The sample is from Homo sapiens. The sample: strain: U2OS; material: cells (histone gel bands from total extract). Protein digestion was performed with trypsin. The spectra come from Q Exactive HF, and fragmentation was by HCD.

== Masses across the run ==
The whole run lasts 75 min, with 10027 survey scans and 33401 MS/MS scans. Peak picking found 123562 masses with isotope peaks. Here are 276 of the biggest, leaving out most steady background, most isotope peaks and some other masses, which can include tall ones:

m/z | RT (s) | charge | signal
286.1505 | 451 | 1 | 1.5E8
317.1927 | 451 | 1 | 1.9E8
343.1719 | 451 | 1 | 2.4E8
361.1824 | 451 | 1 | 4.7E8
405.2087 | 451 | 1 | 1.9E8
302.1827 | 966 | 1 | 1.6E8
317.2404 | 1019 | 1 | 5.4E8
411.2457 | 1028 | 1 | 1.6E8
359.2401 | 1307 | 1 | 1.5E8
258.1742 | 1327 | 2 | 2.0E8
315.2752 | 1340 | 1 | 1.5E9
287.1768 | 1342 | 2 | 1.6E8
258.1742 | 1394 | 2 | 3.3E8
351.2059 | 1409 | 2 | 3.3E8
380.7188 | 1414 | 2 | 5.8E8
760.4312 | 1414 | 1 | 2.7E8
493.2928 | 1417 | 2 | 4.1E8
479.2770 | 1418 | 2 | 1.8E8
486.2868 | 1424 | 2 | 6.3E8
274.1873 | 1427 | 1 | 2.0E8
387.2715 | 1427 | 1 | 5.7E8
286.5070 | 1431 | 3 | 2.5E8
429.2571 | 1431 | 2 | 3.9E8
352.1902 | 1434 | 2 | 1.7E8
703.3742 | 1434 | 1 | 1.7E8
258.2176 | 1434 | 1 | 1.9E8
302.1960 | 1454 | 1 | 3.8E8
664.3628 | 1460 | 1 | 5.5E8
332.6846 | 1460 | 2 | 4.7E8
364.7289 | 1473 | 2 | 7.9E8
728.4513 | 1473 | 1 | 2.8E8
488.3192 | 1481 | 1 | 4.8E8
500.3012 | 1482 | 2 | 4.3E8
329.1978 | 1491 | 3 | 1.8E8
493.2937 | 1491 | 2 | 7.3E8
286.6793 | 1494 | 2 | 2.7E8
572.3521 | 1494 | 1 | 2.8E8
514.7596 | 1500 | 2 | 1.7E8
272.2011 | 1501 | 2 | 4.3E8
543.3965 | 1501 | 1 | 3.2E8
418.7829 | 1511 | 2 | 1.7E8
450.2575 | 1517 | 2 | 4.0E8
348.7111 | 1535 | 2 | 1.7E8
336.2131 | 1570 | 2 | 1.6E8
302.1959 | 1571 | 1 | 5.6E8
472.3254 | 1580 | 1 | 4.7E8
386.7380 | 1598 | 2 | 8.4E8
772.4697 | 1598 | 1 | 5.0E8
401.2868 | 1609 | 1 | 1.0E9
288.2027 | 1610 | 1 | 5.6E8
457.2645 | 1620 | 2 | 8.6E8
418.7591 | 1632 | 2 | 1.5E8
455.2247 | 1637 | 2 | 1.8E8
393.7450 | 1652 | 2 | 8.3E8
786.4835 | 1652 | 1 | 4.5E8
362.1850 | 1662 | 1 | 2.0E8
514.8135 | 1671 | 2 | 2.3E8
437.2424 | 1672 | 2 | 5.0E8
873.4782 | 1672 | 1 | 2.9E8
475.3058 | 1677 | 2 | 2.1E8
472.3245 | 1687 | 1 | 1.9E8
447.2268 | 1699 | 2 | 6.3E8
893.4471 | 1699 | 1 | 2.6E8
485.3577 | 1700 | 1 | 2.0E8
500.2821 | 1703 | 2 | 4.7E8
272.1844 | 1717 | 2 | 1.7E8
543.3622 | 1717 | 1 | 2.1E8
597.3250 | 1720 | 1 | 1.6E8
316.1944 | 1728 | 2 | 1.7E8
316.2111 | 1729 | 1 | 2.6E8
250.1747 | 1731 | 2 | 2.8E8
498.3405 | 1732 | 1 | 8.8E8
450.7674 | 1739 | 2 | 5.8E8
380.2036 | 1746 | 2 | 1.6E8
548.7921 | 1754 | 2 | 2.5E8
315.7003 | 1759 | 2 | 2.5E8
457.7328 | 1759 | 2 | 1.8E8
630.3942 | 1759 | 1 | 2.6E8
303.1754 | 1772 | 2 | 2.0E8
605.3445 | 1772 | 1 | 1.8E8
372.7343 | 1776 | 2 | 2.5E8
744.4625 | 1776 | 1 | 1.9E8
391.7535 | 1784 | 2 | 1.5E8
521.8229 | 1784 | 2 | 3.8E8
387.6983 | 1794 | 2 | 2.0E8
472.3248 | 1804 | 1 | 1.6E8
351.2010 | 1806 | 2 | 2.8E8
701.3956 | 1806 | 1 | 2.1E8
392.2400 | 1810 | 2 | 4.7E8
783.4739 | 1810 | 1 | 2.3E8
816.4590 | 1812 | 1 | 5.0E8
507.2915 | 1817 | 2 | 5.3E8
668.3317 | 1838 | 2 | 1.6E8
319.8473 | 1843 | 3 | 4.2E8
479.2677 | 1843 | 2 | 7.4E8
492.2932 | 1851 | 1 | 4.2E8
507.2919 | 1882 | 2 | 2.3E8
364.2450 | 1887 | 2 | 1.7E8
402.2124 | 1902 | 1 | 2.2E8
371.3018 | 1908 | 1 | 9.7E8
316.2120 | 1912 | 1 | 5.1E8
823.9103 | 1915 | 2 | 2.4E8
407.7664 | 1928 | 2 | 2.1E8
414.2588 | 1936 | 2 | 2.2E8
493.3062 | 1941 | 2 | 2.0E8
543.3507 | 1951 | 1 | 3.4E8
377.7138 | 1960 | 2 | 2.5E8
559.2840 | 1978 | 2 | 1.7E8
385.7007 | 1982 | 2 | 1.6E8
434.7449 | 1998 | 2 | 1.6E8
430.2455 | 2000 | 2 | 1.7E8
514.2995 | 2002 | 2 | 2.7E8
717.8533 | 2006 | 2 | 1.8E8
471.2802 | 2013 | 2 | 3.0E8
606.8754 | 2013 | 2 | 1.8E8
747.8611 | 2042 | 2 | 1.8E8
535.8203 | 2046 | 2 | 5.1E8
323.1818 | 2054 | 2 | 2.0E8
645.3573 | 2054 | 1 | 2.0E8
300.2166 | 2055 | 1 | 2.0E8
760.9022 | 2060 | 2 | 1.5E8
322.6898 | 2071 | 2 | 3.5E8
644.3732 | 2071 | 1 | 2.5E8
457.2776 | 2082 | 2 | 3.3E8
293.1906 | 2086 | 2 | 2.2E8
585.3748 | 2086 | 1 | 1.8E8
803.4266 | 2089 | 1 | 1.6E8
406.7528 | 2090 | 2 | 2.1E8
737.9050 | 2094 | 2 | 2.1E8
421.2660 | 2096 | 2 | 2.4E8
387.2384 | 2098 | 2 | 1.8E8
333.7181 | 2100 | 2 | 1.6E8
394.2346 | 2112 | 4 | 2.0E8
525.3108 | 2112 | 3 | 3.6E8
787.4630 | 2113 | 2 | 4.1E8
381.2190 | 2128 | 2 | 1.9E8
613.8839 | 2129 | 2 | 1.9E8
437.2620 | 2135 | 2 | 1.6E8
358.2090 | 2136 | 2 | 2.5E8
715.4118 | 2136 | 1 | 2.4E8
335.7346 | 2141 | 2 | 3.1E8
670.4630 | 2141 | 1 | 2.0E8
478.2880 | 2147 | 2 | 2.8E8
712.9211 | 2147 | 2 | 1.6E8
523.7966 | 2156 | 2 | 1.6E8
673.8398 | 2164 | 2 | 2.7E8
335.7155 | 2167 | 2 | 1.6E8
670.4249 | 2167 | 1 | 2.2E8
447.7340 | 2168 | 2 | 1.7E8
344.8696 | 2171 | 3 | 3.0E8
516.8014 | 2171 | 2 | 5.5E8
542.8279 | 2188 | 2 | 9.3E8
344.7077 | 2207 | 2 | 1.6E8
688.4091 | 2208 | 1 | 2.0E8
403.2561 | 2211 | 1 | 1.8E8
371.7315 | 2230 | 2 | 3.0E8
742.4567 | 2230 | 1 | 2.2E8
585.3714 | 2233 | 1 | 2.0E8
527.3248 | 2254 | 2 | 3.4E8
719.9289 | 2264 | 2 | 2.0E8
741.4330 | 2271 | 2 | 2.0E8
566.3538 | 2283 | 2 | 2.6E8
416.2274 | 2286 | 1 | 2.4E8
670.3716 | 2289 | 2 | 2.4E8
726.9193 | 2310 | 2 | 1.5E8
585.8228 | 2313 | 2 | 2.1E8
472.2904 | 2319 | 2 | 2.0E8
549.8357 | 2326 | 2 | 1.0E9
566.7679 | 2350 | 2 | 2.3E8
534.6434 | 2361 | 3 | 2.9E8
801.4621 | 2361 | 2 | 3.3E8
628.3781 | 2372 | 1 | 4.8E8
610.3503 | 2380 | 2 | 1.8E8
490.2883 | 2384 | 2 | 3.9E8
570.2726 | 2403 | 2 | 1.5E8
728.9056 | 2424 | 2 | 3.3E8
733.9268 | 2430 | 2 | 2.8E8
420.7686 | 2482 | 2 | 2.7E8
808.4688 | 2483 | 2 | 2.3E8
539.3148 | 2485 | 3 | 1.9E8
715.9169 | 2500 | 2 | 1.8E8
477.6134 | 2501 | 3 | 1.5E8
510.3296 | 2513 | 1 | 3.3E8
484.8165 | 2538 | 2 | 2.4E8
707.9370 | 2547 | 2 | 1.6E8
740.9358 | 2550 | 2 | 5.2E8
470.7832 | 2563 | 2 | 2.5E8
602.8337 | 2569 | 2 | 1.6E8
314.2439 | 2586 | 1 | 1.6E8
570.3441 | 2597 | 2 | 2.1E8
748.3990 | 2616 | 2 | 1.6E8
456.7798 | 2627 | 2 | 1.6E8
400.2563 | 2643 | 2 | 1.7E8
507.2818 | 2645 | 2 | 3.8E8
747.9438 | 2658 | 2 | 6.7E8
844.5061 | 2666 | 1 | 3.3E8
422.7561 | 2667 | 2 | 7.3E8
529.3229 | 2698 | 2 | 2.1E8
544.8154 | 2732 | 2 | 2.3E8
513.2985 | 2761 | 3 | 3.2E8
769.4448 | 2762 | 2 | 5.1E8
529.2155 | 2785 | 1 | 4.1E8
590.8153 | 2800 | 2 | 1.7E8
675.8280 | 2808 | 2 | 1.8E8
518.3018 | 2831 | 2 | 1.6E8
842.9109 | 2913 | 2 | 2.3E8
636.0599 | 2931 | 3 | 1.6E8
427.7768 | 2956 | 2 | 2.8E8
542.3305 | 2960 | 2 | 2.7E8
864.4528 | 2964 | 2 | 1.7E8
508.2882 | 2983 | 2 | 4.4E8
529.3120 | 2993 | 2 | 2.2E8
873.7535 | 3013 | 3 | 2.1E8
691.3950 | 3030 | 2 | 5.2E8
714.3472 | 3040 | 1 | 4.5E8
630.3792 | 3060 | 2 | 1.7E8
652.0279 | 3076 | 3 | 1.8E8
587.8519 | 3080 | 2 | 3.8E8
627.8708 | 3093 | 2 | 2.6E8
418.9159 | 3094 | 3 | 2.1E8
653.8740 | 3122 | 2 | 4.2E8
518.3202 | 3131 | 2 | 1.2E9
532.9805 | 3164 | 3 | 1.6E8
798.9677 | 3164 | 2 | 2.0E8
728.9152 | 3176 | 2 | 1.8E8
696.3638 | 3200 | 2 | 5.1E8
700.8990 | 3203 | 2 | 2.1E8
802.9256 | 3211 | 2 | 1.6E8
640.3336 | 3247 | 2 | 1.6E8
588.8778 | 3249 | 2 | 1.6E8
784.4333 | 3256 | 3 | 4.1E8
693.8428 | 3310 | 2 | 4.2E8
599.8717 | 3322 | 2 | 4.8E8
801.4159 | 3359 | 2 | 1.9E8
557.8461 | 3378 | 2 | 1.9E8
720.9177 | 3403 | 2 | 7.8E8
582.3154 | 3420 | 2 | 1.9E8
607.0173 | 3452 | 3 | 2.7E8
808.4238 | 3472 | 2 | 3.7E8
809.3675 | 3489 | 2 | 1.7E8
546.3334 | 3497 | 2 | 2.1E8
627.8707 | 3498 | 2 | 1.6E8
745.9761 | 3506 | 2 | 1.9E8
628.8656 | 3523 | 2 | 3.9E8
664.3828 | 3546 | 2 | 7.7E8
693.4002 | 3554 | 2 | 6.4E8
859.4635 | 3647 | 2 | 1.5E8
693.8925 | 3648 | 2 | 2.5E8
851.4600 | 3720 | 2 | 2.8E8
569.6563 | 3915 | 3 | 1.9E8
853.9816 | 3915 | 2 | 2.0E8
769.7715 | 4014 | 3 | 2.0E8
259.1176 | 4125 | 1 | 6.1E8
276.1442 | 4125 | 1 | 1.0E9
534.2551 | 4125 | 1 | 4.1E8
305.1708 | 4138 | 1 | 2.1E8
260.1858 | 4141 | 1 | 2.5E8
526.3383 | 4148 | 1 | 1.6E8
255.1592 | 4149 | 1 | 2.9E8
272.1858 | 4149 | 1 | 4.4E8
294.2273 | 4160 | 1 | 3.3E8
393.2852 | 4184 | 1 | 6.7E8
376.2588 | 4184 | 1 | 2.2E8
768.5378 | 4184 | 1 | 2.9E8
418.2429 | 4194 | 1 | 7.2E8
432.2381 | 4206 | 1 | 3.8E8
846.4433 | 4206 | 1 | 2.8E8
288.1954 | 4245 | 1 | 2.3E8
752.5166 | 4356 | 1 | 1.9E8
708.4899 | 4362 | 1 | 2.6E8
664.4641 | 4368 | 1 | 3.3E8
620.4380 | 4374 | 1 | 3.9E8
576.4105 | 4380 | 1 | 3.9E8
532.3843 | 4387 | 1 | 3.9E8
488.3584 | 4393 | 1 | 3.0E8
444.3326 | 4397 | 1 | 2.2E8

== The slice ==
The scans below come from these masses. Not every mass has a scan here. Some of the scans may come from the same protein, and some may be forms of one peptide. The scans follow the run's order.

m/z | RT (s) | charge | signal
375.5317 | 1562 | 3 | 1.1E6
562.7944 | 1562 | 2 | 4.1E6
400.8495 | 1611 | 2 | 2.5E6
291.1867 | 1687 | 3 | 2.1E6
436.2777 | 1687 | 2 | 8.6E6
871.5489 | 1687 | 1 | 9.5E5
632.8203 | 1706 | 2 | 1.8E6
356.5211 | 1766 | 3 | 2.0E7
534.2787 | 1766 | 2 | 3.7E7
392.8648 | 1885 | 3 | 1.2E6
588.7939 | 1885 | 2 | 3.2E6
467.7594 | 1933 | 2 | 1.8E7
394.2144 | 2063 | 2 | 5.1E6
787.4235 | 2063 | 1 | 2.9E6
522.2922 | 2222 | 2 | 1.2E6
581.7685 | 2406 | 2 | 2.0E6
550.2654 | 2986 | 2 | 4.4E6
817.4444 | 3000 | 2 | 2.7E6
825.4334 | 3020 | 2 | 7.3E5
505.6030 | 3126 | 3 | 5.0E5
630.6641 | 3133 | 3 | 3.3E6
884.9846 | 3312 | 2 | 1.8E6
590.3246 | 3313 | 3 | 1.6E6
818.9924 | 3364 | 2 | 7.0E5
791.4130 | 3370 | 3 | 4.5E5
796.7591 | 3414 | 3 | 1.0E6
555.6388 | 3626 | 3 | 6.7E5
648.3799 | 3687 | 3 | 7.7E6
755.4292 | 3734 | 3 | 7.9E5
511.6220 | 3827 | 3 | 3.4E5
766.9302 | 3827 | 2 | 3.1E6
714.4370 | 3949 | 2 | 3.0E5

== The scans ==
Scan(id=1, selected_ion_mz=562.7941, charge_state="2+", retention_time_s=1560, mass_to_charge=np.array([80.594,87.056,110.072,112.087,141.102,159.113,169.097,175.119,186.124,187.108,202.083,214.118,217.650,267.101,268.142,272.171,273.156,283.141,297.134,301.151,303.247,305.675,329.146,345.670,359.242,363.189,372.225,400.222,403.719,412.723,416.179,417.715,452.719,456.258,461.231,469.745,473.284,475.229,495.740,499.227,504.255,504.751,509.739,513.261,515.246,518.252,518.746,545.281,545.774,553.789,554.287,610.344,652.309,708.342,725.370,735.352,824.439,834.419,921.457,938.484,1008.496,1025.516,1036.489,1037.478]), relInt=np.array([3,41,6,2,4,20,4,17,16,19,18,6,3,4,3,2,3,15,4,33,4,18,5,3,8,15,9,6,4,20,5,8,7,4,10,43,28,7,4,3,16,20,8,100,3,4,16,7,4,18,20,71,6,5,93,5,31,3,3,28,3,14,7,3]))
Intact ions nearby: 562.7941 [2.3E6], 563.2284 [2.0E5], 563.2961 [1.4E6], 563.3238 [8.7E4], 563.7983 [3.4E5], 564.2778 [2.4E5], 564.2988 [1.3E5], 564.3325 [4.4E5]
Peak assignments:
  175.12 y1 +R
  359.24 y2 +K[Propionyl]
  473.28 y3 +N
  610.34 y4 +H
  305.68 y4++
  725.37 y5 +D
  363.19 y5++
  824.44 y6 +V
  412.72 y6++
  938.48 y7 +N
  469.75 y7++
  1025.52 y8 +S
  513.26 y8++
  187.11 b2 +VS
  301.15 b3 +N
  400.22 b4 +V
  515.25 b5 +D
  652.31 b6 +H
  456.26 y3-NH3
  708.34 y5-NH3
  403.72 y6-H2O++
  921.46 y7-NH3
  461.23 y7-NH3++
  1008.50 y8-NH3
  504.26 y8-H2O++
  504.75 y8-NH3++
  169.10 b2-H2O
  283.14 b3-H2O
  159.11 a2
  273.16 a3
  372.23 a4
  553.79 p-H2O++
  554.29 p-NH3++
  186.12 internal NV-CO
  202.08 internal SN
  214.12 internal NV
  329.15 internal NVD
  416.18 internal SNVD
  87.06 imm N
  110.07 imm H
  112.09 imm R-NH3
Assignment: VSNVDHNK[Propionyl]R
P(correct): 90%

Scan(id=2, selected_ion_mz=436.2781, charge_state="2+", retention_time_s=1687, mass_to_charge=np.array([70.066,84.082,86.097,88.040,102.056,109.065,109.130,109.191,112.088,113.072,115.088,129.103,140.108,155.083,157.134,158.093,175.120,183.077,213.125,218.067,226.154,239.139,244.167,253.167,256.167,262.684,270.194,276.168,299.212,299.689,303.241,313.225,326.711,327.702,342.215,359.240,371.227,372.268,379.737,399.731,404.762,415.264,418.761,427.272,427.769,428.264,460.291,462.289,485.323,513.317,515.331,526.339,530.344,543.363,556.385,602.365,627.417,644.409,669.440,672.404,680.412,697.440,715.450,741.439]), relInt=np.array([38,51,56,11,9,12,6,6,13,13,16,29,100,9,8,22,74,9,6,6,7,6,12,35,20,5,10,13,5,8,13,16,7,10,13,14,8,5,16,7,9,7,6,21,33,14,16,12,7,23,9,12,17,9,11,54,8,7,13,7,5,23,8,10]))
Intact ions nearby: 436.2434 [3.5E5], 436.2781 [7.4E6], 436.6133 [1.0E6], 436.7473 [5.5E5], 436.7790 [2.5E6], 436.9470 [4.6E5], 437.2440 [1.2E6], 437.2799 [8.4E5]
Peak assignments:
  175.12 y1 +R
  359.24 y2 +K[Propionyl]
  515.33 y4 +GV
  602.37 y5 +S
  379.74 y6++ +R
  270.19 b2 +IR
  513.32 b5 +SGV
  697.44 b6 +K[Propionyl]
  158.09 y1-NH3
  342.22 y2-NH3
  741.44 y6-NH3
  371.23 y6-NH3++
  253.17 b2-NH3
  680.41 b6-NH3
  485.32 a5
  669.44 a6
  427.27 p-H2O++
  427.77 p-NH3++
  86.10 imm L/I
  112.09 imm R-NH3
Assignment: IRSGVK[Propionyl]R
P(correct): 90%

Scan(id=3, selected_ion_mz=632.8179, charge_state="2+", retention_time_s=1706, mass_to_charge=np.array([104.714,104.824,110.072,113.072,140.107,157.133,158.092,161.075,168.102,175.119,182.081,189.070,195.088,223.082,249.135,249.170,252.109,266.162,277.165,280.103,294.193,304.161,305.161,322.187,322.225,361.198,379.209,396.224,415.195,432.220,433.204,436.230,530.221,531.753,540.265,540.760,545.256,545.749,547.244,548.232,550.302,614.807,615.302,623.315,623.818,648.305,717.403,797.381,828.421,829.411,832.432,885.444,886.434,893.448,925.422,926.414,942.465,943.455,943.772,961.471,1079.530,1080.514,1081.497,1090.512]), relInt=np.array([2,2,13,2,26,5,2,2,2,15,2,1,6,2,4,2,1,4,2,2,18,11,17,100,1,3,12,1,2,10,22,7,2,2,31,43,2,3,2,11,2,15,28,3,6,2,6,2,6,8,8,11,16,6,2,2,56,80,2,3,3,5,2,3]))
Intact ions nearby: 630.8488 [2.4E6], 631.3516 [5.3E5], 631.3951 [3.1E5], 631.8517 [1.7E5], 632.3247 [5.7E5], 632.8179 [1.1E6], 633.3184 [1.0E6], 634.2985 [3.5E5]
Peak assignments:
  175.12 y1 +R
  304.16 y2 +E
  433.20 y3 +E
  548.23 y4 +D
  829.41 y6 +PK[Propionyl]
  886.43 y7 +G
  943.46 y8 +G
  1080.51 y9 +H
  540.76 y9++
  322.19 b2 +K[Propionyl]H
  379.21 b3 +G
  436.23 b4 +G
  717.40 b6 +PK[Propionyl]
  832.43 b7 +D
  961.47 b8 +E
  1090.51 b9 +E
  158.09 y1-NH3
  415.20 y3-H2O
  530.22 y4-H2O
  925.42 y8-H2O
  926.41 y8-NH3
  531.75 y9-H2O++
  305.16 b2-NH3
  361.20 b3-H2O
  157.13 a1
  294.19 a2
  623.82 p-H2O++
  195.09 internal HG
  252.11 internal HGG
  396.22 internal GGPK[Propionyl]
  110.07 imm H
Assignment: K[Propionyl]HGGPK[Propionyl]DEER
P(correct): 85%

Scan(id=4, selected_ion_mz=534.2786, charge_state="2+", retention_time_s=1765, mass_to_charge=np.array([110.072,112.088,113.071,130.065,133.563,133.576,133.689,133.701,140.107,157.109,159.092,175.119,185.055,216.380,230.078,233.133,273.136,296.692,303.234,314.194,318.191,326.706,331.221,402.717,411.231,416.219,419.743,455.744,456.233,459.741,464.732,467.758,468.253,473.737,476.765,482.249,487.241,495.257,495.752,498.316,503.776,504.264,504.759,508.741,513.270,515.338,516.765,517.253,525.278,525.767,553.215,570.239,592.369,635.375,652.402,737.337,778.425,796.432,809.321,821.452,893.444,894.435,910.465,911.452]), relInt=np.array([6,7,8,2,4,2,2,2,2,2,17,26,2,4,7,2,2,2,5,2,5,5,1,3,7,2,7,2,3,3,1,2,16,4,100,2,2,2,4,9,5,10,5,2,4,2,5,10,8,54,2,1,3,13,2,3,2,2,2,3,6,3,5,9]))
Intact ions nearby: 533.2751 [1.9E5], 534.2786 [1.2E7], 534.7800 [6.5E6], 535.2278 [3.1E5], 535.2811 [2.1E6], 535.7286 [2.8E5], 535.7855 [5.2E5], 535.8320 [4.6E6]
Peak assignments:
  175.12 y1 +R
  331.22 y2 +R
  515.34 y3 +K[Propionyl]
  652.40 y4 +H
  326.71 y4++
  419.74 y5++ +W
  476.77 y6++ +N
  230.08 b2 +DN
  553.22 b4 +WH
  737.34 b5 +K[Propionyl]
  893.44 b6 +R
  157.11 y1-H2O
  314.19 y2-NH3
  498.32 y3-NH3
  635.38 y4-NH3
  318.19 y4-NH3++
  821.45 y5-NH3
  411.23 y5-NH3++
  468.25 y6-NH3++
  525.28 p-H2O++
  525.77 p-NH3++
  110.07 imm H
  112.09 imm R-NH3
  159.09 imm W
Assignment: DNWHK[Propionyl]RR
P(correct): 90%

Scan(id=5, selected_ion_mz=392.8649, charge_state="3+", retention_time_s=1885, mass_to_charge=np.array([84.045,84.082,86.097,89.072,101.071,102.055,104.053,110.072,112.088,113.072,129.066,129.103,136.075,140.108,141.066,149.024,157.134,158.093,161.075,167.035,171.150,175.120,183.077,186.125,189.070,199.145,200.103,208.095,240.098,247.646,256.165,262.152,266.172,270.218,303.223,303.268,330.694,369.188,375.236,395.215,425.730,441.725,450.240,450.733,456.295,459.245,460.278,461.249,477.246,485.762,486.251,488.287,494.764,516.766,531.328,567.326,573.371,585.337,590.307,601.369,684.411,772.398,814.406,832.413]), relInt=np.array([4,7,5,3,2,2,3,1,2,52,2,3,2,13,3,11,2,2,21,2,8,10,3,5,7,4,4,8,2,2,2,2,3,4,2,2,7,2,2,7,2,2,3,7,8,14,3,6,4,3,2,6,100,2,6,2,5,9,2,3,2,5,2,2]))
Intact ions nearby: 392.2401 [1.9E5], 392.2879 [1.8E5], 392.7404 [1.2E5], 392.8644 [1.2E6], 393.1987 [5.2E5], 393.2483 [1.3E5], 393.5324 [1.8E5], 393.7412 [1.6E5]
Peak assignments:
  175.12 y1 +R
  262.15 y2 +S
  375.24 y3 +L
  266.17 y4++ +R
  330.69 y5++ +E
  395.22 y6++ +E
  459.25 y7++ +Q
  494.76 y8++ +A
  189.07 b2 +GM
  158.09 y1-NH3
  772.40 y6-NH3
  450.24 y7-H2O++
  450.73 y7-NH3++
  485.76 y8-H2O++
  486.25 y8-NH3++
  161.08 a2
  200.10 internal AQ
  84.05 imm E-H2O
  86.10 imm L/I
  101.07 imm Q
  102.06 imm E
  104.05 imm M
  112.09 imm R-NH3
Assignment: GMAQEERLSR
P(correct): 99%

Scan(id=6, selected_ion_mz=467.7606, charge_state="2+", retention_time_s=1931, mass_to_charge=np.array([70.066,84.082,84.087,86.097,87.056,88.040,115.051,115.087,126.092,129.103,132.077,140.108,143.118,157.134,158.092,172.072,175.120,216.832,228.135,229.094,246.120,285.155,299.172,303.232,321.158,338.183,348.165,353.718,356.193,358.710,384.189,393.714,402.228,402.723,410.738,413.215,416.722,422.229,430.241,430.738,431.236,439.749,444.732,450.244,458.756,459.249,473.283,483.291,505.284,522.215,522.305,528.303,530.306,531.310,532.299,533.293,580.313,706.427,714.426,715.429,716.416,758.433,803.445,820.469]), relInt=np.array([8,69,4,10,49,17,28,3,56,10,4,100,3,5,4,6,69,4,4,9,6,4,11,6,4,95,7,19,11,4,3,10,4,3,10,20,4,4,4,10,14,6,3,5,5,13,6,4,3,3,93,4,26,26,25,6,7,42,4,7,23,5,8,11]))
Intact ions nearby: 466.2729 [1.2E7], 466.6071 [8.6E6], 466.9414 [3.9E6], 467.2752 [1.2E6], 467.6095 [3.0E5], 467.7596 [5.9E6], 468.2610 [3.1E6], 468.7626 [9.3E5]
Peak assignments:
  175.12 y1 +R
  338.18 y2 +Y
  522.31 y3 +K[Propionyl]
  706.43 y4 +K[Propionyl]
  353.72 y4++
  820.47 y5 +N
  410.74 y5++
  115.05 b2 +GG
  229.09 b3 +N
  413.22 b4 +K[Propionyl]
  299.17 b5++ +K[Propionyl]
  158.09 y1-NH3
  321.16 y2-NH3
  505.28 y3-NH3
  803.45 y5-NH3
  402.23 y5-NH3++
  430.74 y6-NH3++
  580.31 b5-NH3
  87.06 a2
  458.76 p-H2O++
  459.25 p-NH3++
  172.07 internal GN
  356.19 internal GNK[Propionyl]
  483.29 internal NK[Propionyl]K[Propionyl]
Assignment: GGNK[Propionyl]K[Propionyl]YR
P(correct): 90%

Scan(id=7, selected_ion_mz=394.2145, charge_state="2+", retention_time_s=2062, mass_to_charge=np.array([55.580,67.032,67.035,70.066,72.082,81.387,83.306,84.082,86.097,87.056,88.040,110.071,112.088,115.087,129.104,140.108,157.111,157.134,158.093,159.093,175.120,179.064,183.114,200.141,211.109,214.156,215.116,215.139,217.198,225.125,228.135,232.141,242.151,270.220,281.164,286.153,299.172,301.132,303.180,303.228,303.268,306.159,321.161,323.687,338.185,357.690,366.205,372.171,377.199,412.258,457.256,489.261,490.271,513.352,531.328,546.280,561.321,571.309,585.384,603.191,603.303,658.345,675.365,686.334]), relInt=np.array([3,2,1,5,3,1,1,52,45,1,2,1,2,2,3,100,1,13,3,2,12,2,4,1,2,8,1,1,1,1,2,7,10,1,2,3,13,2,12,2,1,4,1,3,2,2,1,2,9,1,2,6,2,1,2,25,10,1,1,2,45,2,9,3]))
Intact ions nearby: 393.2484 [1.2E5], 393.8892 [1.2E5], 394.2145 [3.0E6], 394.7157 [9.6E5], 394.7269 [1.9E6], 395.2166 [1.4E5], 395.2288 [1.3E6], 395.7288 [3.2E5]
Peak assignments:
  175.12 y1 +R
  232.14 y2 +G
  303.18 y3 +A
  489.26 y4 +W
  546.28 y5 +G
  603.30 y6 +G
  242.15 b2 +K[Propionyl]G
  299.17 b3 +G
  157.11 y1-H2O
  158.09 y1-NH3
  215.12 y2-NH3
  286.15 y3-NH3
  225.13 b2-NH3
  281.16 b3-H2O
  157.13 a1
  214.16 a2
  301.13 internal GGW
  372.17 internal GGWA
  112.09 imm R-NH3
  159.09 imm W
Assignment: K[Propionyl]GGWAGR
P(correct): 85%
Close rivals: [Propionyl]-KGGWAGR (5%)
Positional isomers that this scan does not fully resolve.

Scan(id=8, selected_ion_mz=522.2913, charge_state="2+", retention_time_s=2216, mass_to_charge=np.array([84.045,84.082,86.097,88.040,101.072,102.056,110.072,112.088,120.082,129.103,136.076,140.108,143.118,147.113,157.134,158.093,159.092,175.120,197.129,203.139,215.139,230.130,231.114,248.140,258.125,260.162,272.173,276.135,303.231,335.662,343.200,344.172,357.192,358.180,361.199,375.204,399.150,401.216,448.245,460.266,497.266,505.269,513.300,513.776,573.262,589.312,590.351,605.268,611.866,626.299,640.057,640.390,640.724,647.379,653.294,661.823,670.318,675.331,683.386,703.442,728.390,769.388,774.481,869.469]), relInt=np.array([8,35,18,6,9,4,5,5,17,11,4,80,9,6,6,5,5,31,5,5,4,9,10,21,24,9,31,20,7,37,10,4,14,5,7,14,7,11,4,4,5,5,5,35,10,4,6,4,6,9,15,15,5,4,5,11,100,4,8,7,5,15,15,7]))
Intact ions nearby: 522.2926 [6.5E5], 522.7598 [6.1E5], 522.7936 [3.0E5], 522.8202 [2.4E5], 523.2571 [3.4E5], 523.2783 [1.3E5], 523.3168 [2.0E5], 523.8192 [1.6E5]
Peak assignments:
  175.12 y1 +R
  361.20 y2 +W
  460.27 y3 +V
  589.31 y4 +E
  683.39 b5
  869.47 b6 +W
  158.09 y1-NH3
  344.17 y2-NH3
  728.39 y5-NH3
  513.78 p-NH3++
  84.05 imm E-H2O
  102.06 imm E
  112.09 imm R-NH3
  159.09 imm W
Assignment: NK[Propionyl]REVWR
P(correct): 40%

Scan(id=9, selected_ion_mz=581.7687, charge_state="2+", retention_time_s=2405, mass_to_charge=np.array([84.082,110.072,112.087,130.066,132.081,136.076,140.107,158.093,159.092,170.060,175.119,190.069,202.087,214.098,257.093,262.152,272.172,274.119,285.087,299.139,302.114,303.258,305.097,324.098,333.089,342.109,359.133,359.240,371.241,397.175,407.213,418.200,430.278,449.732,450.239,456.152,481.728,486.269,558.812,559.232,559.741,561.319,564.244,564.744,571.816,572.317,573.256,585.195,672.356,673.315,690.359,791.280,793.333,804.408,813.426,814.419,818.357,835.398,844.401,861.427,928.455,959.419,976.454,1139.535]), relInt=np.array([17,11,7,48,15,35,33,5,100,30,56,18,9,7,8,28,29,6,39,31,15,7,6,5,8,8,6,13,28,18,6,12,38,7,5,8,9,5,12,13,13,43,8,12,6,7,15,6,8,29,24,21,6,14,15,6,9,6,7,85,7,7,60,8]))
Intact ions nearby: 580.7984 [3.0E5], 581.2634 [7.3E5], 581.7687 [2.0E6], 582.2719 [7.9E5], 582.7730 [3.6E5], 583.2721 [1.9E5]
Peak assignments:
  175.12 y1 +R
  359.24 y2 +K[Propionyl]
  430.28 y3 +A
  561.32 y4 +M
  690.36 y5 +E
  804.41 y6 +N
  861.43 y7 +G
  976.45 y8 +D
  302.11 b2 +WD
  359.13 b3 +G
  158.09 y1-NH3
  672.36 y5-H2O
  844.40 y7-NH3
  959.42 y8-NH3
  456.15 b4-NH3
  585.20 b5-NH3
  274.12 a2
  573.26 p-NH3++
  112.09 imm R-NH3
  159.09 imm W
Assignment: WDGNEMAK[Propionyl]R
P(correct): 90%

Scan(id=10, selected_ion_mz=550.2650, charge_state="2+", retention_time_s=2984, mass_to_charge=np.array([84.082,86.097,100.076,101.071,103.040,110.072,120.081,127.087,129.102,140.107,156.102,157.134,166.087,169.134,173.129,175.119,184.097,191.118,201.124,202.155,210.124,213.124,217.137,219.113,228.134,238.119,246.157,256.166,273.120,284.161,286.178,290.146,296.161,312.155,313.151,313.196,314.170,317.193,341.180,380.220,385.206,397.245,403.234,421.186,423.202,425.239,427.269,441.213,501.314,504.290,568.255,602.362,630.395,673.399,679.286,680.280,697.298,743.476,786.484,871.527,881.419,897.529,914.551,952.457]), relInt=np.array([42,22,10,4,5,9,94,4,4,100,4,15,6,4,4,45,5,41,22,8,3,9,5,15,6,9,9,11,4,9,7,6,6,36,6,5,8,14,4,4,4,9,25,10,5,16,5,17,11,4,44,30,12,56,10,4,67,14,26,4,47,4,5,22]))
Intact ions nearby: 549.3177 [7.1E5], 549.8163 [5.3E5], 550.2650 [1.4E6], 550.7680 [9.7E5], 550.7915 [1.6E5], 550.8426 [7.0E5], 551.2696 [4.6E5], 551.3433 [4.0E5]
Peak assignments:
  175.12 y1 +R
  290.15 y2 +D
  421.19 y3 +M
  568.26 y4 +F
  697.30 y5 +E
  881.42 y6 +K[Propionyl]
  441.21 y6++
  952.46 y7 +A
  219.11 b2 +FA
  403.23 b3 +K[Propionyl]
  273.12 y2-NH3
  679.29 y5-H2O
  191.12 a2
  256.17 internal AK[Propionyl]
  286.18 internal K[Propionyl]E-CO
  296.16 internal K[Propionyl]E-H2O
  314.17 internal K[Propionyl]E
  385.21 internal AK[Propionyl]E
  120.08 imm F
Assignment: FAK[Propionyl]EFMDR
P(correct): 90%

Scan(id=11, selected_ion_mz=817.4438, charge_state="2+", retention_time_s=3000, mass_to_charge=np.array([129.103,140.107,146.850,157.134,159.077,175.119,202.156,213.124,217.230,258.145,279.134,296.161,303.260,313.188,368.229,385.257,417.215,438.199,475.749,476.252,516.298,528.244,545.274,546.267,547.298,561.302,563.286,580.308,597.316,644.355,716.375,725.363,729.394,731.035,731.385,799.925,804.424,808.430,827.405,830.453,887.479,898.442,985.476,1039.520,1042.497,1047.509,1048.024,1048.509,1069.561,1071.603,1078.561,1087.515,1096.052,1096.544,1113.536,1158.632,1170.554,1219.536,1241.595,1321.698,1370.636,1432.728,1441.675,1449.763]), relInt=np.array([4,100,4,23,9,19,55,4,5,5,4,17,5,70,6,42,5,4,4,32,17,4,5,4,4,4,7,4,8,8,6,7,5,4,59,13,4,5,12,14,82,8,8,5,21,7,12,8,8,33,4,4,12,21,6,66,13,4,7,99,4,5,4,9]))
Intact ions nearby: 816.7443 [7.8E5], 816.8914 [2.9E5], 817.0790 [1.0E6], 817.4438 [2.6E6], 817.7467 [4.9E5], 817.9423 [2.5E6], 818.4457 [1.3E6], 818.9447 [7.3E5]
Peak assignments:
  175.12 y1 +R
  385.26 y3 +PL
  516.30 y4 +M
  644.36 y5 +Q
  731.39 y6 +S
  830.45 y7 +V
  887.48 y8 +G
  1071.60 y9 +K[Propionyl]
  1158.63 y10 +S
  1321.70 y11 +Y
  1449.76 y12 +Q
  313.19 b2 +K[Propionyl]Q
  476.25 b3 +Y
  563.29 b4 +S
  804.42 b6 +K[Propionyl]G
  368.23 y3-NH3
  1432.73 y12-NH3
  716.38 y12-H2O++
  296.16 b2-NH3
  545.27 b4-H2O
  729.39 b5-H2O
  157.13 a1
  808.43 p-H2O++
Assignment: K[Propionyl]QYSK[Propionyl]GVSQMPLR
P(correct): 90%

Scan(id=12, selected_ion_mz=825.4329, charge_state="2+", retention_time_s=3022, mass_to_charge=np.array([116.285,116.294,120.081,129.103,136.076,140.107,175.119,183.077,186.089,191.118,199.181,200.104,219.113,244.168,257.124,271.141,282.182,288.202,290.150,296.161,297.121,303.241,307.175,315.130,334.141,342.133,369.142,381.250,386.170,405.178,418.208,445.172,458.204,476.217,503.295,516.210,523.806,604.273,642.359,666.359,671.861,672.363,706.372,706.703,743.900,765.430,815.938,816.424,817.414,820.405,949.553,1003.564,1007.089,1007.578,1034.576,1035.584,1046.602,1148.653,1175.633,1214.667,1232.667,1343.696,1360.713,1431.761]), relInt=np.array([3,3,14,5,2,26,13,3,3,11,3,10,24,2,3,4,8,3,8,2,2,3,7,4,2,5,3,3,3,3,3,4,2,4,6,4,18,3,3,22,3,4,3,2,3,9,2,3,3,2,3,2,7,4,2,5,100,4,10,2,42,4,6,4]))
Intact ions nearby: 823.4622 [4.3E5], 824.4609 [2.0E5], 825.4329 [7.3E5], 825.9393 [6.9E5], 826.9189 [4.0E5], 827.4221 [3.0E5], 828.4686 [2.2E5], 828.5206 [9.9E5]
Peak assignments:
  175.12 y1 +R
  288.20 y2 +L
  503.30 y4 +NT
  666.36 y5 +Y
  765.43 y6 +V
  949.55 y7 +K[Propionyl]
  1046.60 y8 +P
  523.81 y8++
  1175.63 y9 +E
  1232.67 y10 +G
  1360.71 y11 +Q
  1431.76 y12 +A
  219.11 b2 +FA
  290.15 b3 +A
  418.21 b4 +Q
  604.27 b6 +GE
  1214.67 y10-H2O
  1343.70 y11-NH3
  671.86 y11-H2O++
  458.20 b5-NH3
  191.12 a2
  816.42 p-H2O++
  186.09 internal QG
  200.10 internal AQ
  257.12 internal AQG
  271.14 internal AAQ
  282.18 internal PK[Propionyl]
  297.12 internal QGE-H2O
  315.13 internal QGE
  381.25 internal PK[Propionyl]V
  386.17 internal AQGE
  120.08 imm F
  136.08 imm Y
  672.36 y11-H2O++ iso1
Assignment: FAAQGEPK[Propionyl]VYNTLR
P(correct): 90%

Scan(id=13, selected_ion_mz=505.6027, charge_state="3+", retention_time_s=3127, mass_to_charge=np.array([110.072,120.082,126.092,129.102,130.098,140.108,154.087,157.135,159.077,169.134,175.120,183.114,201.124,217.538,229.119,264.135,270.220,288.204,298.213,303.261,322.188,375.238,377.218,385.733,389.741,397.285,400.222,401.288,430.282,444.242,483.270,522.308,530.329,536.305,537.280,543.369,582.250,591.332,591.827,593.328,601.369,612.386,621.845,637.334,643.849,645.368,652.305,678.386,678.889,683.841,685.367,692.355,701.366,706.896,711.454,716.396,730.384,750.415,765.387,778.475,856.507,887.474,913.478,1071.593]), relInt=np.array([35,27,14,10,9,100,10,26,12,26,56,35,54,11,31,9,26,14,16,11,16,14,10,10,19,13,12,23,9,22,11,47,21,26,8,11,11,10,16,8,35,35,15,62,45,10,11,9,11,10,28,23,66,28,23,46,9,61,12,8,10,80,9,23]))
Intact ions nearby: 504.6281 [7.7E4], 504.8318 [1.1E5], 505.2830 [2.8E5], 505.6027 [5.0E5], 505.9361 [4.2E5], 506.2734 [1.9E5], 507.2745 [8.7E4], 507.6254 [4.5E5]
Peak assignments:
  175.12 y1 +R
  288.20 y2 +L
  375.24 y3 +S
  522.31 y4 +F
  637.33 y5 +D
  750.42 y6 +I
  887.47 y7 +H
  444.24 y7++
  1071.59 y8 +K[Propionyl]
  536.31 y8++
  643.85 y10++ +SQ
  701.37 y11++ +D
  229.12 b2 +LD
  765.39 b6
  591.33 y9-H2O++
  591.83 y9-NH3++
  692.36 y11-H2O++
  201.12 a2
  322.19 internal K[Propionyl]H
  400.22 internal SQK[Propionyl]
  537.28 internal SQK[Propionyl]H
  110.07 imm H
  120.08 imm F
Assignment: LDSQK[Propionyl]HIDFSLR
P(correct): 90%

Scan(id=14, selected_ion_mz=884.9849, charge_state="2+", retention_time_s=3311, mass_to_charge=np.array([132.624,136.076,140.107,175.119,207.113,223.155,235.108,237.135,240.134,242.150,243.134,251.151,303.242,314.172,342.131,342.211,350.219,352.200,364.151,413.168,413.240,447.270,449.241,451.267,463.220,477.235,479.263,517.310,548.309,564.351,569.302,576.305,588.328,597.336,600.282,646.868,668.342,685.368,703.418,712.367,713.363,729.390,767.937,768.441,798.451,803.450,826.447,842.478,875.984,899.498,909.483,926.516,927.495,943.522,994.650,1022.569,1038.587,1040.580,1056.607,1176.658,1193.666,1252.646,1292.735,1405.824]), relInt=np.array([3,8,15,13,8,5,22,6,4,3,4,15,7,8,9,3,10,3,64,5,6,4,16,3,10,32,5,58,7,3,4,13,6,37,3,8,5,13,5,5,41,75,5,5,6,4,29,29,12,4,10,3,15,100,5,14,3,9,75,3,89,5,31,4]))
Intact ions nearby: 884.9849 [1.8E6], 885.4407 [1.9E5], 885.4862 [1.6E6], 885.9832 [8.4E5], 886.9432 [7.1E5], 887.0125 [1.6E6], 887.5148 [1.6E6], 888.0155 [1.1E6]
Peak assignments:
  175.12 y1 +R
  517.31 y4 +GTK[Propionyl]
  729.39 y6 +PD
  842.48 y7 +L
  943.52 y8 +T
  1056.61 y9 +L
  1193.67 y10 +H
  597.34 y10++
  1292.74 y11 +V
  646.87 y11++
  1405.82 y12 +I
  703.42 y12++
  767.94 y13++ +E
  803.45 y14++ +A
  235.11 b2 +YA
  364.15 b3 +E
  477.24 b4 +I
  576.31 b5 +V
  713.36 b6 +H
  826.45 b7 +L
  927.50 b8 +T
  1040.58 b9 +L
  342.21 y2-NH3
  712.37 y6-NH3
  1038.59 y9-H2O
  588.33 y10-H2O++
  909.48 b8-H2O
  1022.57 b9-H2O
  207.11 a2
  449.24 a4
  548.31 a5
  685.37 a6
  798.45 a7
  899.50 a8
  875.98 p-H2O++
  223.16 internal HL-CO
  237.14 internal VH
  243.13 internal EI
  251.15 internal HL
  314.17 internal AEI
  350.22 internal IVH
  352.20 internal HLT
  413.24 internal AEIV
  451.27 internal VHLT
  479.26 internal EIVH
  136.08 imm Y
  768.44 y13++ iso1
Assignment: YAEIVHLTLPDGTK[Propionyl]R
P(correct): 90%

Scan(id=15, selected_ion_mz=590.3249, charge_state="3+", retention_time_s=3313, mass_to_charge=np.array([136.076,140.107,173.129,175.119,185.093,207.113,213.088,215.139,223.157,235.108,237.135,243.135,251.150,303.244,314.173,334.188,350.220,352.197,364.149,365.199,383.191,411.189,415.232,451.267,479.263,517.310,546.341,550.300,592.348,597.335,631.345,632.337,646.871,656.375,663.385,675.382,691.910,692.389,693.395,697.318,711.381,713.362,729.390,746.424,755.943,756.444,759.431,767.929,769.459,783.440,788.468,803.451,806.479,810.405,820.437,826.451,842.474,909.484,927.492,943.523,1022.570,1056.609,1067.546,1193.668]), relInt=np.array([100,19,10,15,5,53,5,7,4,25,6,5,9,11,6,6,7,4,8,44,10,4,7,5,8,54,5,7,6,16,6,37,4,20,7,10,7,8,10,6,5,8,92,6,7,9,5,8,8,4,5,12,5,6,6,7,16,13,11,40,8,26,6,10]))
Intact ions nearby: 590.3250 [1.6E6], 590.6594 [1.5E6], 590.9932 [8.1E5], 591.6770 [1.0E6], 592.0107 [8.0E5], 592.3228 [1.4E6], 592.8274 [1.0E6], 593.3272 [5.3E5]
The same neutral mass as scan 14, in a different charge state and at about the same time. The peaks in common include scan 14's y7, y8, y9, y10, y10++, y11++, y13++ and y14++.
Peak assignments:
  175.12 y1 +R
  517.31 y4 +GTK[Propionyl]
  632.34 y5 +D
  729.39 y6 +P
  365.20 y6++
  842.47 y7 +L
  943.52 y8 +T
  1056.61 y9 +L
  1193.67 y10 +H
  597.34 y10++
  646.87 y11++ +V
  767.93 y13++ +EI
  803.45 y14++ +A
  235.11 b2 +YA
  364.15 b3 +E
  713.36 b6 +IVH
  826.45 b7 +L
  927.49 b8 +T
  711.38 y6-H2O
  909.48 b8-H2O
  1022.57 b9-H2O
  207.11 a2
  185.09 internal PD-CO
  213.09 internal PD
  215.14 internal LT
  223.16 internal HL-CO
  237.14 internal VH
  243.14 internal EI
  251.15 internal HL
  314.17 internal AEI
  334.19 internal HLT-H2O
  350.22 internal IVH
  352.20 internal HLT
  383.19 internal LPDG
  451.27 internal VHLT
  479.26 internal EIVH
  136.08 imm Y
Assignment: YAEIVHLTLPDGTK[Propionyl]R
P(correct): 90%

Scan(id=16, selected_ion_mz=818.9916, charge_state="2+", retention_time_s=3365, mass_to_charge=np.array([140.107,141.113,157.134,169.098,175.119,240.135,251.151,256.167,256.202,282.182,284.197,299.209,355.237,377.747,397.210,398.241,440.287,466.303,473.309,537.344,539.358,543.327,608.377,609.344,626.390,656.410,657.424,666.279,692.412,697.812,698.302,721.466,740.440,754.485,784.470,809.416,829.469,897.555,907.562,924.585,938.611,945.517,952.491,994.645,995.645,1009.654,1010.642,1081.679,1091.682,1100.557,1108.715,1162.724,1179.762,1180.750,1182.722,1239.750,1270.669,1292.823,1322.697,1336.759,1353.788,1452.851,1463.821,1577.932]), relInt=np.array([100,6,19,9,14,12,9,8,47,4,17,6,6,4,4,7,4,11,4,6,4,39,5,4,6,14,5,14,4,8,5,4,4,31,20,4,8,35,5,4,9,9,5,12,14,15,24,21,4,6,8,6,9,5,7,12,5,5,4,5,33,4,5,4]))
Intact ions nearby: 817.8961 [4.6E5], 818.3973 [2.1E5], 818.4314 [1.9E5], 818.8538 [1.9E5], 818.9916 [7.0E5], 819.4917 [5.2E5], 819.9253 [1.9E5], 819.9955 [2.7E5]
Peak assignments:
  175.12 y1 +R
  543.33 y4 +PSK[Propionyl]
  656.41 y5 +L
  784.47 y6 +Q
  897.56 y7 +I
  1010.64 y8 +I
  1081.68 y9 +A
  1182.72 y10 +T
  1239.75 y11 +G
  1353.79 y12 +N
  1452.85 y13 +V
  284.20 b2 +K[Propionyl]V
  398.24 b3 +N
  740.44 b7
  1336.76 y12-NH3
  157.13 a1
  256.20 a2
  355.24 internal IIQ
Assignment: K[Propionyl]VNGTAIIQLPSK[Propionyl]R
P(correct): 90%

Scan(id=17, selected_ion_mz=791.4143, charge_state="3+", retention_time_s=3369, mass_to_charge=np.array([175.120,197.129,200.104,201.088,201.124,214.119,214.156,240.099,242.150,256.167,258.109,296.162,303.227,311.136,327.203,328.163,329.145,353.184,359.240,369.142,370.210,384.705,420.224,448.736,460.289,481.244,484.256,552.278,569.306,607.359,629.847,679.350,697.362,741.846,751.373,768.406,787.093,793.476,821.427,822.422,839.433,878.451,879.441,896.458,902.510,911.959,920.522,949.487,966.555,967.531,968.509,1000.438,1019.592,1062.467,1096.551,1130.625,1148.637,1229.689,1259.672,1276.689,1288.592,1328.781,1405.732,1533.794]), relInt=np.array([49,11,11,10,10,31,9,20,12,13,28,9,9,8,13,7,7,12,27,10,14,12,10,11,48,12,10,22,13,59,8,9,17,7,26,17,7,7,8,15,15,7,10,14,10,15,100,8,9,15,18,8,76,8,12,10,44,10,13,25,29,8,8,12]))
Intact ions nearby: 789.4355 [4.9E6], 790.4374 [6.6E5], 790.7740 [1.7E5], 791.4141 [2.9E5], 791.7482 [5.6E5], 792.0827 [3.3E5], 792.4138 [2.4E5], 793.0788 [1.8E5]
Peak assignments:
  175.12 y1 +R
  359.24 y2 +K[Propionyl]
  460.29 y3 +T
  607.36 y4 +F
  920.52 y6 +EK[Propionyl]
  1019.59 y7 +V
  1148.64 y8 +E
  1276.69 y9 +Q
  1405.73 y10 +E
  1533.79 y12 +GA
  242.15 b2 +QL
  370.21 b3 +Q
  569.31 b5 +QA
  697.36 b6 +Q
  768.41 b7 +A
  839.43 b8 +A
  896.46 b9 +G
  1096.55 b11 +AE
  902.51 y6-H2O
  1130.63 y8-H2O
  1259.67 y9-NH3
  629.85 y9-H2O++
  353.18 b3-NH3
  481.24 b4-NH3
  552.28 b5-NH3
  679.35 b6-H2O
  751.37 b7-NH3
  821.43 b8-H2O
  822.42 b8-NH3
  878.45 b9-H2O
  879.44 b9-NH3
  949.49 b10-H2O
  214.16 a2
  200.10 internal QA
  201.09 internal AE
  240.10 internal EQ-H2O
  258.11 internal EQ
  311.14 internal AEQ-H2O
  328.16 internal QQA
  329.15 internal AEQ
Assignment: QLQQAQAAGAEQEVEK[Propionyl]FTK[Propionyl]R
P(correct): 90%

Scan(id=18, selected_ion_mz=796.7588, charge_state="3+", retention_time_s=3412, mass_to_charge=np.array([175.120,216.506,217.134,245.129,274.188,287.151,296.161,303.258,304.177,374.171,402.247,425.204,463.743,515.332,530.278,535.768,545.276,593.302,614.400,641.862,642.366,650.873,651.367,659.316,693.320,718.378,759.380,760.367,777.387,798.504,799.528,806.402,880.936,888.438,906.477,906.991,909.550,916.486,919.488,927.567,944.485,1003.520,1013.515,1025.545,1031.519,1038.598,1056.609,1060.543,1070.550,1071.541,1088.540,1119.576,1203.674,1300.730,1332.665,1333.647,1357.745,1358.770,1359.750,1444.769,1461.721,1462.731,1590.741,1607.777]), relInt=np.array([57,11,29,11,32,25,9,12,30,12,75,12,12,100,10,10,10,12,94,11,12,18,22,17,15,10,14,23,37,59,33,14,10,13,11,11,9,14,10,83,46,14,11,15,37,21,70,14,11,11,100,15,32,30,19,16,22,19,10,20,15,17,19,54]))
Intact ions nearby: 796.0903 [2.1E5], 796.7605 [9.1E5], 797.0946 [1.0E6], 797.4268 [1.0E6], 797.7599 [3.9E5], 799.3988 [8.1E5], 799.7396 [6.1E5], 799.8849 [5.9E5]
Peak assignments:
  175.12 y1 +R
  274.19 y2 +V
  402.25 y3 +Q
  515.33 y4 +I
  614.40 y5 +V
  927.57 y7 +EK[Propionyl]
  1056.61 y8 +E
  1203.67 y9 +F
  1300.73 y10 +P
  650.87 y10++
  1357.75 y11 +G
  1444.77 y12 +S
  304.18 b2 +FR
  530.28 b4 +PE
  659.32 b5 +E
  760.37 b6 +T
  944.49 b7 +K[Propionyl]
  1031.52 b8 +S
  1088.54 b9 +G
  593.30 b10++ +P
  1332.67 b11 +F
  1461.72 b12 +E
  1590.74 b13 +E
  909.55 y7-H2O
  1038.60 y8-H2O
  641.86 y10-H2O++
  287.15 b2-NH3
  463.74 b7-H2O++
  1013.52 b8-H2O
  535.77 b9-H2O++
  916.49 a7
  1003.52 a8
  1060.54 a9
  217.13 internal PF-CO
  245.13 internal PF
  374.17 internal PFE
  642.37 y10-H2O++ iso1
  1462.73 b12 iso1
Assignment: FRPEETK[Propionyl]SGPFEEK[Propionyl]VIQVR
P(correct): 90%

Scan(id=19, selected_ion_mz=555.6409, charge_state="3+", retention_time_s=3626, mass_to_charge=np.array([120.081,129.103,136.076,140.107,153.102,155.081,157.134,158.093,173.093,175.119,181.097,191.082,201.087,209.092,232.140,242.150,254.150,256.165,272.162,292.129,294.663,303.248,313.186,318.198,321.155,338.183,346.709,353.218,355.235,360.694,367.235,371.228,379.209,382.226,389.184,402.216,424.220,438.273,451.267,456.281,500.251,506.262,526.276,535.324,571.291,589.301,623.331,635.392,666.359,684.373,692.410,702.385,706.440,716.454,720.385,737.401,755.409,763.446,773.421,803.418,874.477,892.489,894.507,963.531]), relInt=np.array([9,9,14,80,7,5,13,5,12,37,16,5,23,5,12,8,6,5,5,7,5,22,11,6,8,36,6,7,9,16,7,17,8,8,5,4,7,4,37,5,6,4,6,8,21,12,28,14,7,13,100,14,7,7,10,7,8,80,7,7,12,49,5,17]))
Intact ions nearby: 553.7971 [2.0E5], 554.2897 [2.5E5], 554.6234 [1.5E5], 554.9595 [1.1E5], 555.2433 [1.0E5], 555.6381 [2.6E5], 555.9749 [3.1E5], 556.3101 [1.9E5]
Peak assignments:
  175.12 y1 +R
  338.18 y2 +Y
  451.27 y3 +L
  635.39 y4 +K[Propionyl]
  318.20 y4++
  692.41 y5 +G
  346.71 y5++
  763.45 y6 +A
  382.23 y6++
  892.49 y7 +E
  963.53 y8 +A
  272.16 b2 +[Propionyl]-KS
  371.23 b3 +V
  589.30 b5 +MS
  702.39 b6 +L
  773.42 b7 +A
  158.09 y1-NH3
  321.16 y2-NH3
  874.48 y7-H2O
  254.15 b2-H2O
  353.22 b3-H2O
  571.29 b5-H2O
  684.37 b6-H2O
  755.41 b7-H2O
  157.13 a1
  173.09 internal AE-CO
  201.09 internal AE
  242.15 internal GK[Propionyl]
  313.19 internal AGK[Propionyl]
  355.24 internal GK[Propionyl]L
  136.08 imm Y
Assignment: [Propionyl]-KSVMSLAEAGK[Propionyl]LYR
P(correct): 50%
Close rivals: K[Propionyl]SVMSLAEAGK[Propionyl]LYR (35%)
Positional isomers that this scan does not fully resolve.

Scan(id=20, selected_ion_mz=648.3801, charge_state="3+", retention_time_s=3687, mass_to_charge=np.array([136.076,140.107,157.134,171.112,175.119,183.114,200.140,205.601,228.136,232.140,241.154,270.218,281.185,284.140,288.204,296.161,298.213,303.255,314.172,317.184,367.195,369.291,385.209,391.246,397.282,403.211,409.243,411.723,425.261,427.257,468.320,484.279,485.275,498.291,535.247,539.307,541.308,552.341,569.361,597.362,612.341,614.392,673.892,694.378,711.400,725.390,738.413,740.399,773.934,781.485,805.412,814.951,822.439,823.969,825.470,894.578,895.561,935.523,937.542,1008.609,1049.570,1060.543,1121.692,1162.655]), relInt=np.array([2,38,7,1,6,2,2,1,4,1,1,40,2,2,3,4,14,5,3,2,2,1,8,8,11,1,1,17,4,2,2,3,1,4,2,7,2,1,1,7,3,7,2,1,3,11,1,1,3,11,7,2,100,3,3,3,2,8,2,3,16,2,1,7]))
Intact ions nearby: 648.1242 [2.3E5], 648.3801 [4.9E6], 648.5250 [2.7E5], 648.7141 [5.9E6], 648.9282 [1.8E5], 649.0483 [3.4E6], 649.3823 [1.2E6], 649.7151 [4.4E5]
Peak assignments:
  175.12 y1 +R
  288.20 y2 +I
  425.26 y3 +H
  539.31 y4 +N
  725.39 y5 +W
  822.44 y6 +P
  411.72 y6++
  935.52 y7 +I
  1049.57 y8 +N
  1162.66 y9 +L
  673.89 y10++ +K[Propionyl]
  738.41 y11++ +E
  773.93 y12++ +A
  298.21 b2 +K[Propionyl]L
  397.28 b3 +V
  468.32 b4 +A
  597.36 b5 +E
  781.49 b6 +K[Propionyl]
  391.25 b6++
  894.58 b7 +L
  1008.61 b8 +N
  1121.69 b9 +I
  805.41 y6-NH3
  403.21 y6-NH3++
  814.95 y13-NH3++
  281.19 b2-NH3
  552.34 b9-H2O++
  157.13 a1
  270.22 a2
  369.29 a3
  171.11 internal VA
  200.14 internal LN-CO
  228.14 internal LN
  284.14 internal PW
  296.16 internal EK[Propionyl]-H2O
  314.17 internal EK[Propionyl]
  385.21 internal AEK[Propionyl]
  409.24 internal EK[Propionyl]L-H2O
  427.26 internal EK[Propionyl]L
  484.28 internal VAEK[Propionyl]
  498.29 internal AEK[Propionyl]L
  535.25 internal PWNH
Assignment: K[Propionyl]LVAEK[Propionyl]LNIPWNHIR
P(correct): 50%
Close rivals: [Propionyl]-KLVAEK[Propionyl]LNIPWNHIR (40%)
Positional isomers that this scan does not fully resolve.

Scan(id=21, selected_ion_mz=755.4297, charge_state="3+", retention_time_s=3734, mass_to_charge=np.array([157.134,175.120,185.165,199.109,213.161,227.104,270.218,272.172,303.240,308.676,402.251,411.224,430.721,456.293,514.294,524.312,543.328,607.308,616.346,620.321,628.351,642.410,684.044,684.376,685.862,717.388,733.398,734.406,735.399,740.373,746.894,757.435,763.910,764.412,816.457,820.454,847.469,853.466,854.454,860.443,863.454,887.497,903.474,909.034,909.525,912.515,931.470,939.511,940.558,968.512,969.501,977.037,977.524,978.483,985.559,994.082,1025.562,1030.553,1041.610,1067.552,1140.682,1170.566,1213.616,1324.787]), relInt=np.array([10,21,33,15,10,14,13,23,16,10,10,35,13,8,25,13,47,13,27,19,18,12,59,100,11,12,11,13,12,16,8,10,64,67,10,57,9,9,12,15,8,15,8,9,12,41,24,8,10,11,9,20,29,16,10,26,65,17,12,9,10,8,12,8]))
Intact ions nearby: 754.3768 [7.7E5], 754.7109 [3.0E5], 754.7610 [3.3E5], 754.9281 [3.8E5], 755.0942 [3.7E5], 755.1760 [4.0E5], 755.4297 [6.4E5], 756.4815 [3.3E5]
Peak assignments:
  175.12 y1 +R
  272.17 y2 +P
  514.29 y8++
  628.35 y10++ +LD
  685.86 y11++ +D
  735.40 y12++ +V
  763.91 y13++ +G
  820.45 y14++ +L
  912.52 y15++ +K[Propionyl]
  977.04 y16++ +E
  1025.56 y17++ +P
  684.04 y17+++
  213.16 b2 +VL
  939.51 b16++
  968.51 y16-NH3++
  185.17 a2
  411.22 internal PEK[Propionyl]
  524.31 internal LPEK[Propionyl]
  684.38 y17+++ iso1
  764.41 y13++ iso1
Assignment: VLPEK[Propionyl]LGVDLDAQTWRIPR selected as M+2
P(correct): 90%

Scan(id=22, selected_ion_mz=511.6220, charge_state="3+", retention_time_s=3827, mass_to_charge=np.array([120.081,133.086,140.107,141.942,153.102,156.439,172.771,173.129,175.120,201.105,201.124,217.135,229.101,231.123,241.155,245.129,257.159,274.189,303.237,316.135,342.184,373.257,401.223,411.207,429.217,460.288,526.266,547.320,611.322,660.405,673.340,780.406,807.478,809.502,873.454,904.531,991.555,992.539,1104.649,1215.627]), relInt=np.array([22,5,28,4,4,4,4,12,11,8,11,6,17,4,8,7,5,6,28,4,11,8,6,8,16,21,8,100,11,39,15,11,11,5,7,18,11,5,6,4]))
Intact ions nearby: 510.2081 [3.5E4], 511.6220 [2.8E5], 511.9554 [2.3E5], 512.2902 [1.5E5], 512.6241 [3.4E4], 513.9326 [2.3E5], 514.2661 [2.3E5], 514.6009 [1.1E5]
Peak assignments:
  175.12 y1 +R
  274.19 y2 +V
  373.26 y3 +V
  460.29 y4 +S
  547.32 y5 +S
  660.41 y6 +I
  807.48 y7 +F
  904.53 y8 +P
  991.56 y9 +S
  1104.65 y10 +L
  201.12 b2 +IS
  429.22 b4 +PM
  873.45 b8
  257.16 y2-NH3
  411.21 b4-H2O
  611.32 b6-H2O
  173.13 a2
  401.22 a4
  201.11 internal PM-CO
  217.14 internal PF-CO
  229.10 internal PM
  245.13 internal PF
  316.14 internal SPM
  342.18 internal PML
  673.34 internal PMLSPF
  120.08 imm F
Assignment: ISPMLSPFISSVVR
P(correct): 99%

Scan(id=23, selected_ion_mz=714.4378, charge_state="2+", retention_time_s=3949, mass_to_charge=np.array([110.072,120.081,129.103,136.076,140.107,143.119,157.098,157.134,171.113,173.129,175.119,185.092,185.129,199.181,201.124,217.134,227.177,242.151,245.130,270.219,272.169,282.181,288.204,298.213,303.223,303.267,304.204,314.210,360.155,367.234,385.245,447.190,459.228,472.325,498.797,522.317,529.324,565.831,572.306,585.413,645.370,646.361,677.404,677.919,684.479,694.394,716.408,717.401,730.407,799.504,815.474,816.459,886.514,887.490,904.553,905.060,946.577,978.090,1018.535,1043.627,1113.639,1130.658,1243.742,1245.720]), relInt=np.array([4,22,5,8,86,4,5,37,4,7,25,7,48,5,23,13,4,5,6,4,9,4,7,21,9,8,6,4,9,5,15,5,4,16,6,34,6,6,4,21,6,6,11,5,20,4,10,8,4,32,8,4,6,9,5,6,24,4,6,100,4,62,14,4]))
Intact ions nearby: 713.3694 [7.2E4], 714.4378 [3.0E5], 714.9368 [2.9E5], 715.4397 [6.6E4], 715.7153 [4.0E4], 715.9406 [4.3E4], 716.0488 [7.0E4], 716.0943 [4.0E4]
Peak assignments:
  175.12 y1 +R
  288.20 y2 +I
  472.33 y3 +K[Propionyl]
  585.41 y4 +I
  684.48 y5 +V
  799.50 y6 +D
  946.58 y7 +F
  1043.63 y8 +P
  522.32 y8++
  1130.66 y9 +S
  565.83 y9++
  1243.74 y10 +I
  185.13 b2 +AL
  298.21 b3 +I
  385.25 b4 +S
  1113.64 y9-NH3
  367.23 b4-H2O
  157.13 a2
  270.22 a3
  157.10 internal SP-CO
  173.13 internal IS-CO
  185.09 internal SP
  199.18 internal LI-CO
  201.12 internal IS
  217.13 internal PF-CO
  227.18 internal LI
  245.13 internal PF
  314.21 internal LIS
  360.16 internal PFD
  447.19 internal SPFD
  459.23 internal PFDV
  572.31 internal PFDVI
  120.08 imm F
Assignment: ALISPFDVIK[Propionyl]IR
P(correct): 90%

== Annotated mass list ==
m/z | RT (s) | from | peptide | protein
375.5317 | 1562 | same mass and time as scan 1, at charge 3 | VSNVDHNK[Propionyl]R | MRPL2
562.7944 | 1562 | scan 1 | VSNVDHNK[Propionyl]R | MRPL2
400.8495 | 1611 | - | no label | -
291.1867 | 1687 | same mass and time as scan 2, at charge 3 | IRSGVK[Propionyl]R | FEN1
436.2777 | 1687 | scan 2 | IRSGVK[Propionyl]R | FEN1
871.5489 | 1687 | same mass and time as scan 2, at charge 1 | IRSGVK[Propionyl]R | FEN1
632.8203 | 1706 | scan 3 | K[Propionyl]HGGPK[Propionyl]DEER | SOD1
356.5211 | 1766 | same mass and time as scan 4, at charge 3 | DNWHK[Propionyl]RR | RPS8
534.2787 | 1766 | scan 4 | DNWHK[Propionyl]RR | RPS8
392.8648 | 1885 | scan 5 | GMAQEERLSR | DDX39A
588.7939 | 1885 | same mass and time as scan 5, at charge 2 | GMAQEERLSR | DDX39A
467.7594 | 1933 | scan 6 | GGNK[Propionyl]K[Propionyl]YR | RPS8
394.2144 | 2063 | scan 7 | K[Propionyl]GGWAGR (site uncertain) | MRPL2
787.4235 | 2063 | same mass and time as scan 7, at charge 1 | K[Propionyl]GGWAGR (site uncertain) | MRPL2
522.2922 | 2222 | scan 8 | NK[Propionyl]REVWR (only a guess) | RPS9, if the peptide is right
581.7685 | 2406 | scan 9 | WDGNEMAK[Propionyl]R | BABAM2
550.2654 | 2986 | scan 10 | FAK[Propionyl]EFMDR | GART
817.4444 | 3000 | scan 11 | K[Propionyl]QYSK[Propionyl]GVSQMPLR | ATIC
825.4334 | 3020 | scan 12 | FAAQGEPK[Propionyl]VYNTLR | SLC25A19
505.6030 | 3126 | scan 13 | LDSQK[Propionyl]HIDFSLR | RPS9
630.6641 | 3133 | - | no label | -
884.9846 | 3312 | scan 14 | YAEIVHLTLPDGTK[Propionyl]R | ATP6V1B2
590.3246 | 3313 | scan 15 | YAEIVHLTLPDGTK[Propionyl]R | ATP6V1B2
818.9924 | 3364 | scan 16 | K[Propionyl]VNGTAIIQLPSK[Propionyl]R | MRPL2
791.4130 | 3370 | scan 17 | QLQQAQAAGAEQEVEK[Propionyl]FTK[Propionyl]R | FEN1
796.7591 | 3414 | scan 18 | FRPEETK[Propionyl]SGPFEEK[Propionyl]VIQVR | MRPL2
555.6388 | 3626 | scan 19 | [Propionyl]-KSVMSLAEAGK[Propionyl]LYR (site uncertain) | CALB2
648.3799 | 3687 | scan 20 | K[Propionyl]LVAEK[Propionyl]LNIPWNHIR (site uncertain) | AASDHPPT
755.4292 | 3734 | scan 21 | VLPEK[Propionyl]LGVDLDAQTWRIPR selected as M+2 | GART
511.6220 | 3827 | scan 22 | ISPMLSPFISSVVR | BABAM2
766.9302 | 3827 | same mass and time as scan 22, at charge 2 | ISPMLSPFISSVVR | BABAM2
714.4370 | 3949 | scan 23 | ALISPFDVIK[Propionyl]IR | SLC25A19

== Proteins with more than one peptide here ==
- Scans 1, 7, 16 and 18: 4 peptides of Large ribosomal subunit protein uL2m (MRPL2, Q5T653). These scans cover residues 112-130, 219-232, 247-255 and 278-284 of its 305 residues.
- Scans 2 and 17: 2 peptides of Flap endonuclease 1 (FEN1, P39748). These scans cover residues 110-129 and 321-327 of its 380 residues.
- Scans 4 and 6: 2 peptides of Small ribosomal subunit protein eS8 (RPS8, P62241). These scans cover residues 6-12 and 50-56 of its 208 residues.
- Scans 9 and 22: 2 peptides of BRISC and BRCA1-A complex member 2 (BABAM2, Q9NXR7). These scans cover residues 10-23 and 353-361 of its 383 residues.
- Scans 10 and 21: 2 peptides of Trifunctional purine biosynthetic protein adenosine-3 (GART, P22102). These scans cover residues 109-116 and 693-711 of its 1010 residues.
- Scans 12 and 23: 2 peptides of Mitochondrial thiamine pyrophosphate carrier (SLC25A19, Q9HC21). These scans cover residues 31-42 and 146-159 of its 320 residues.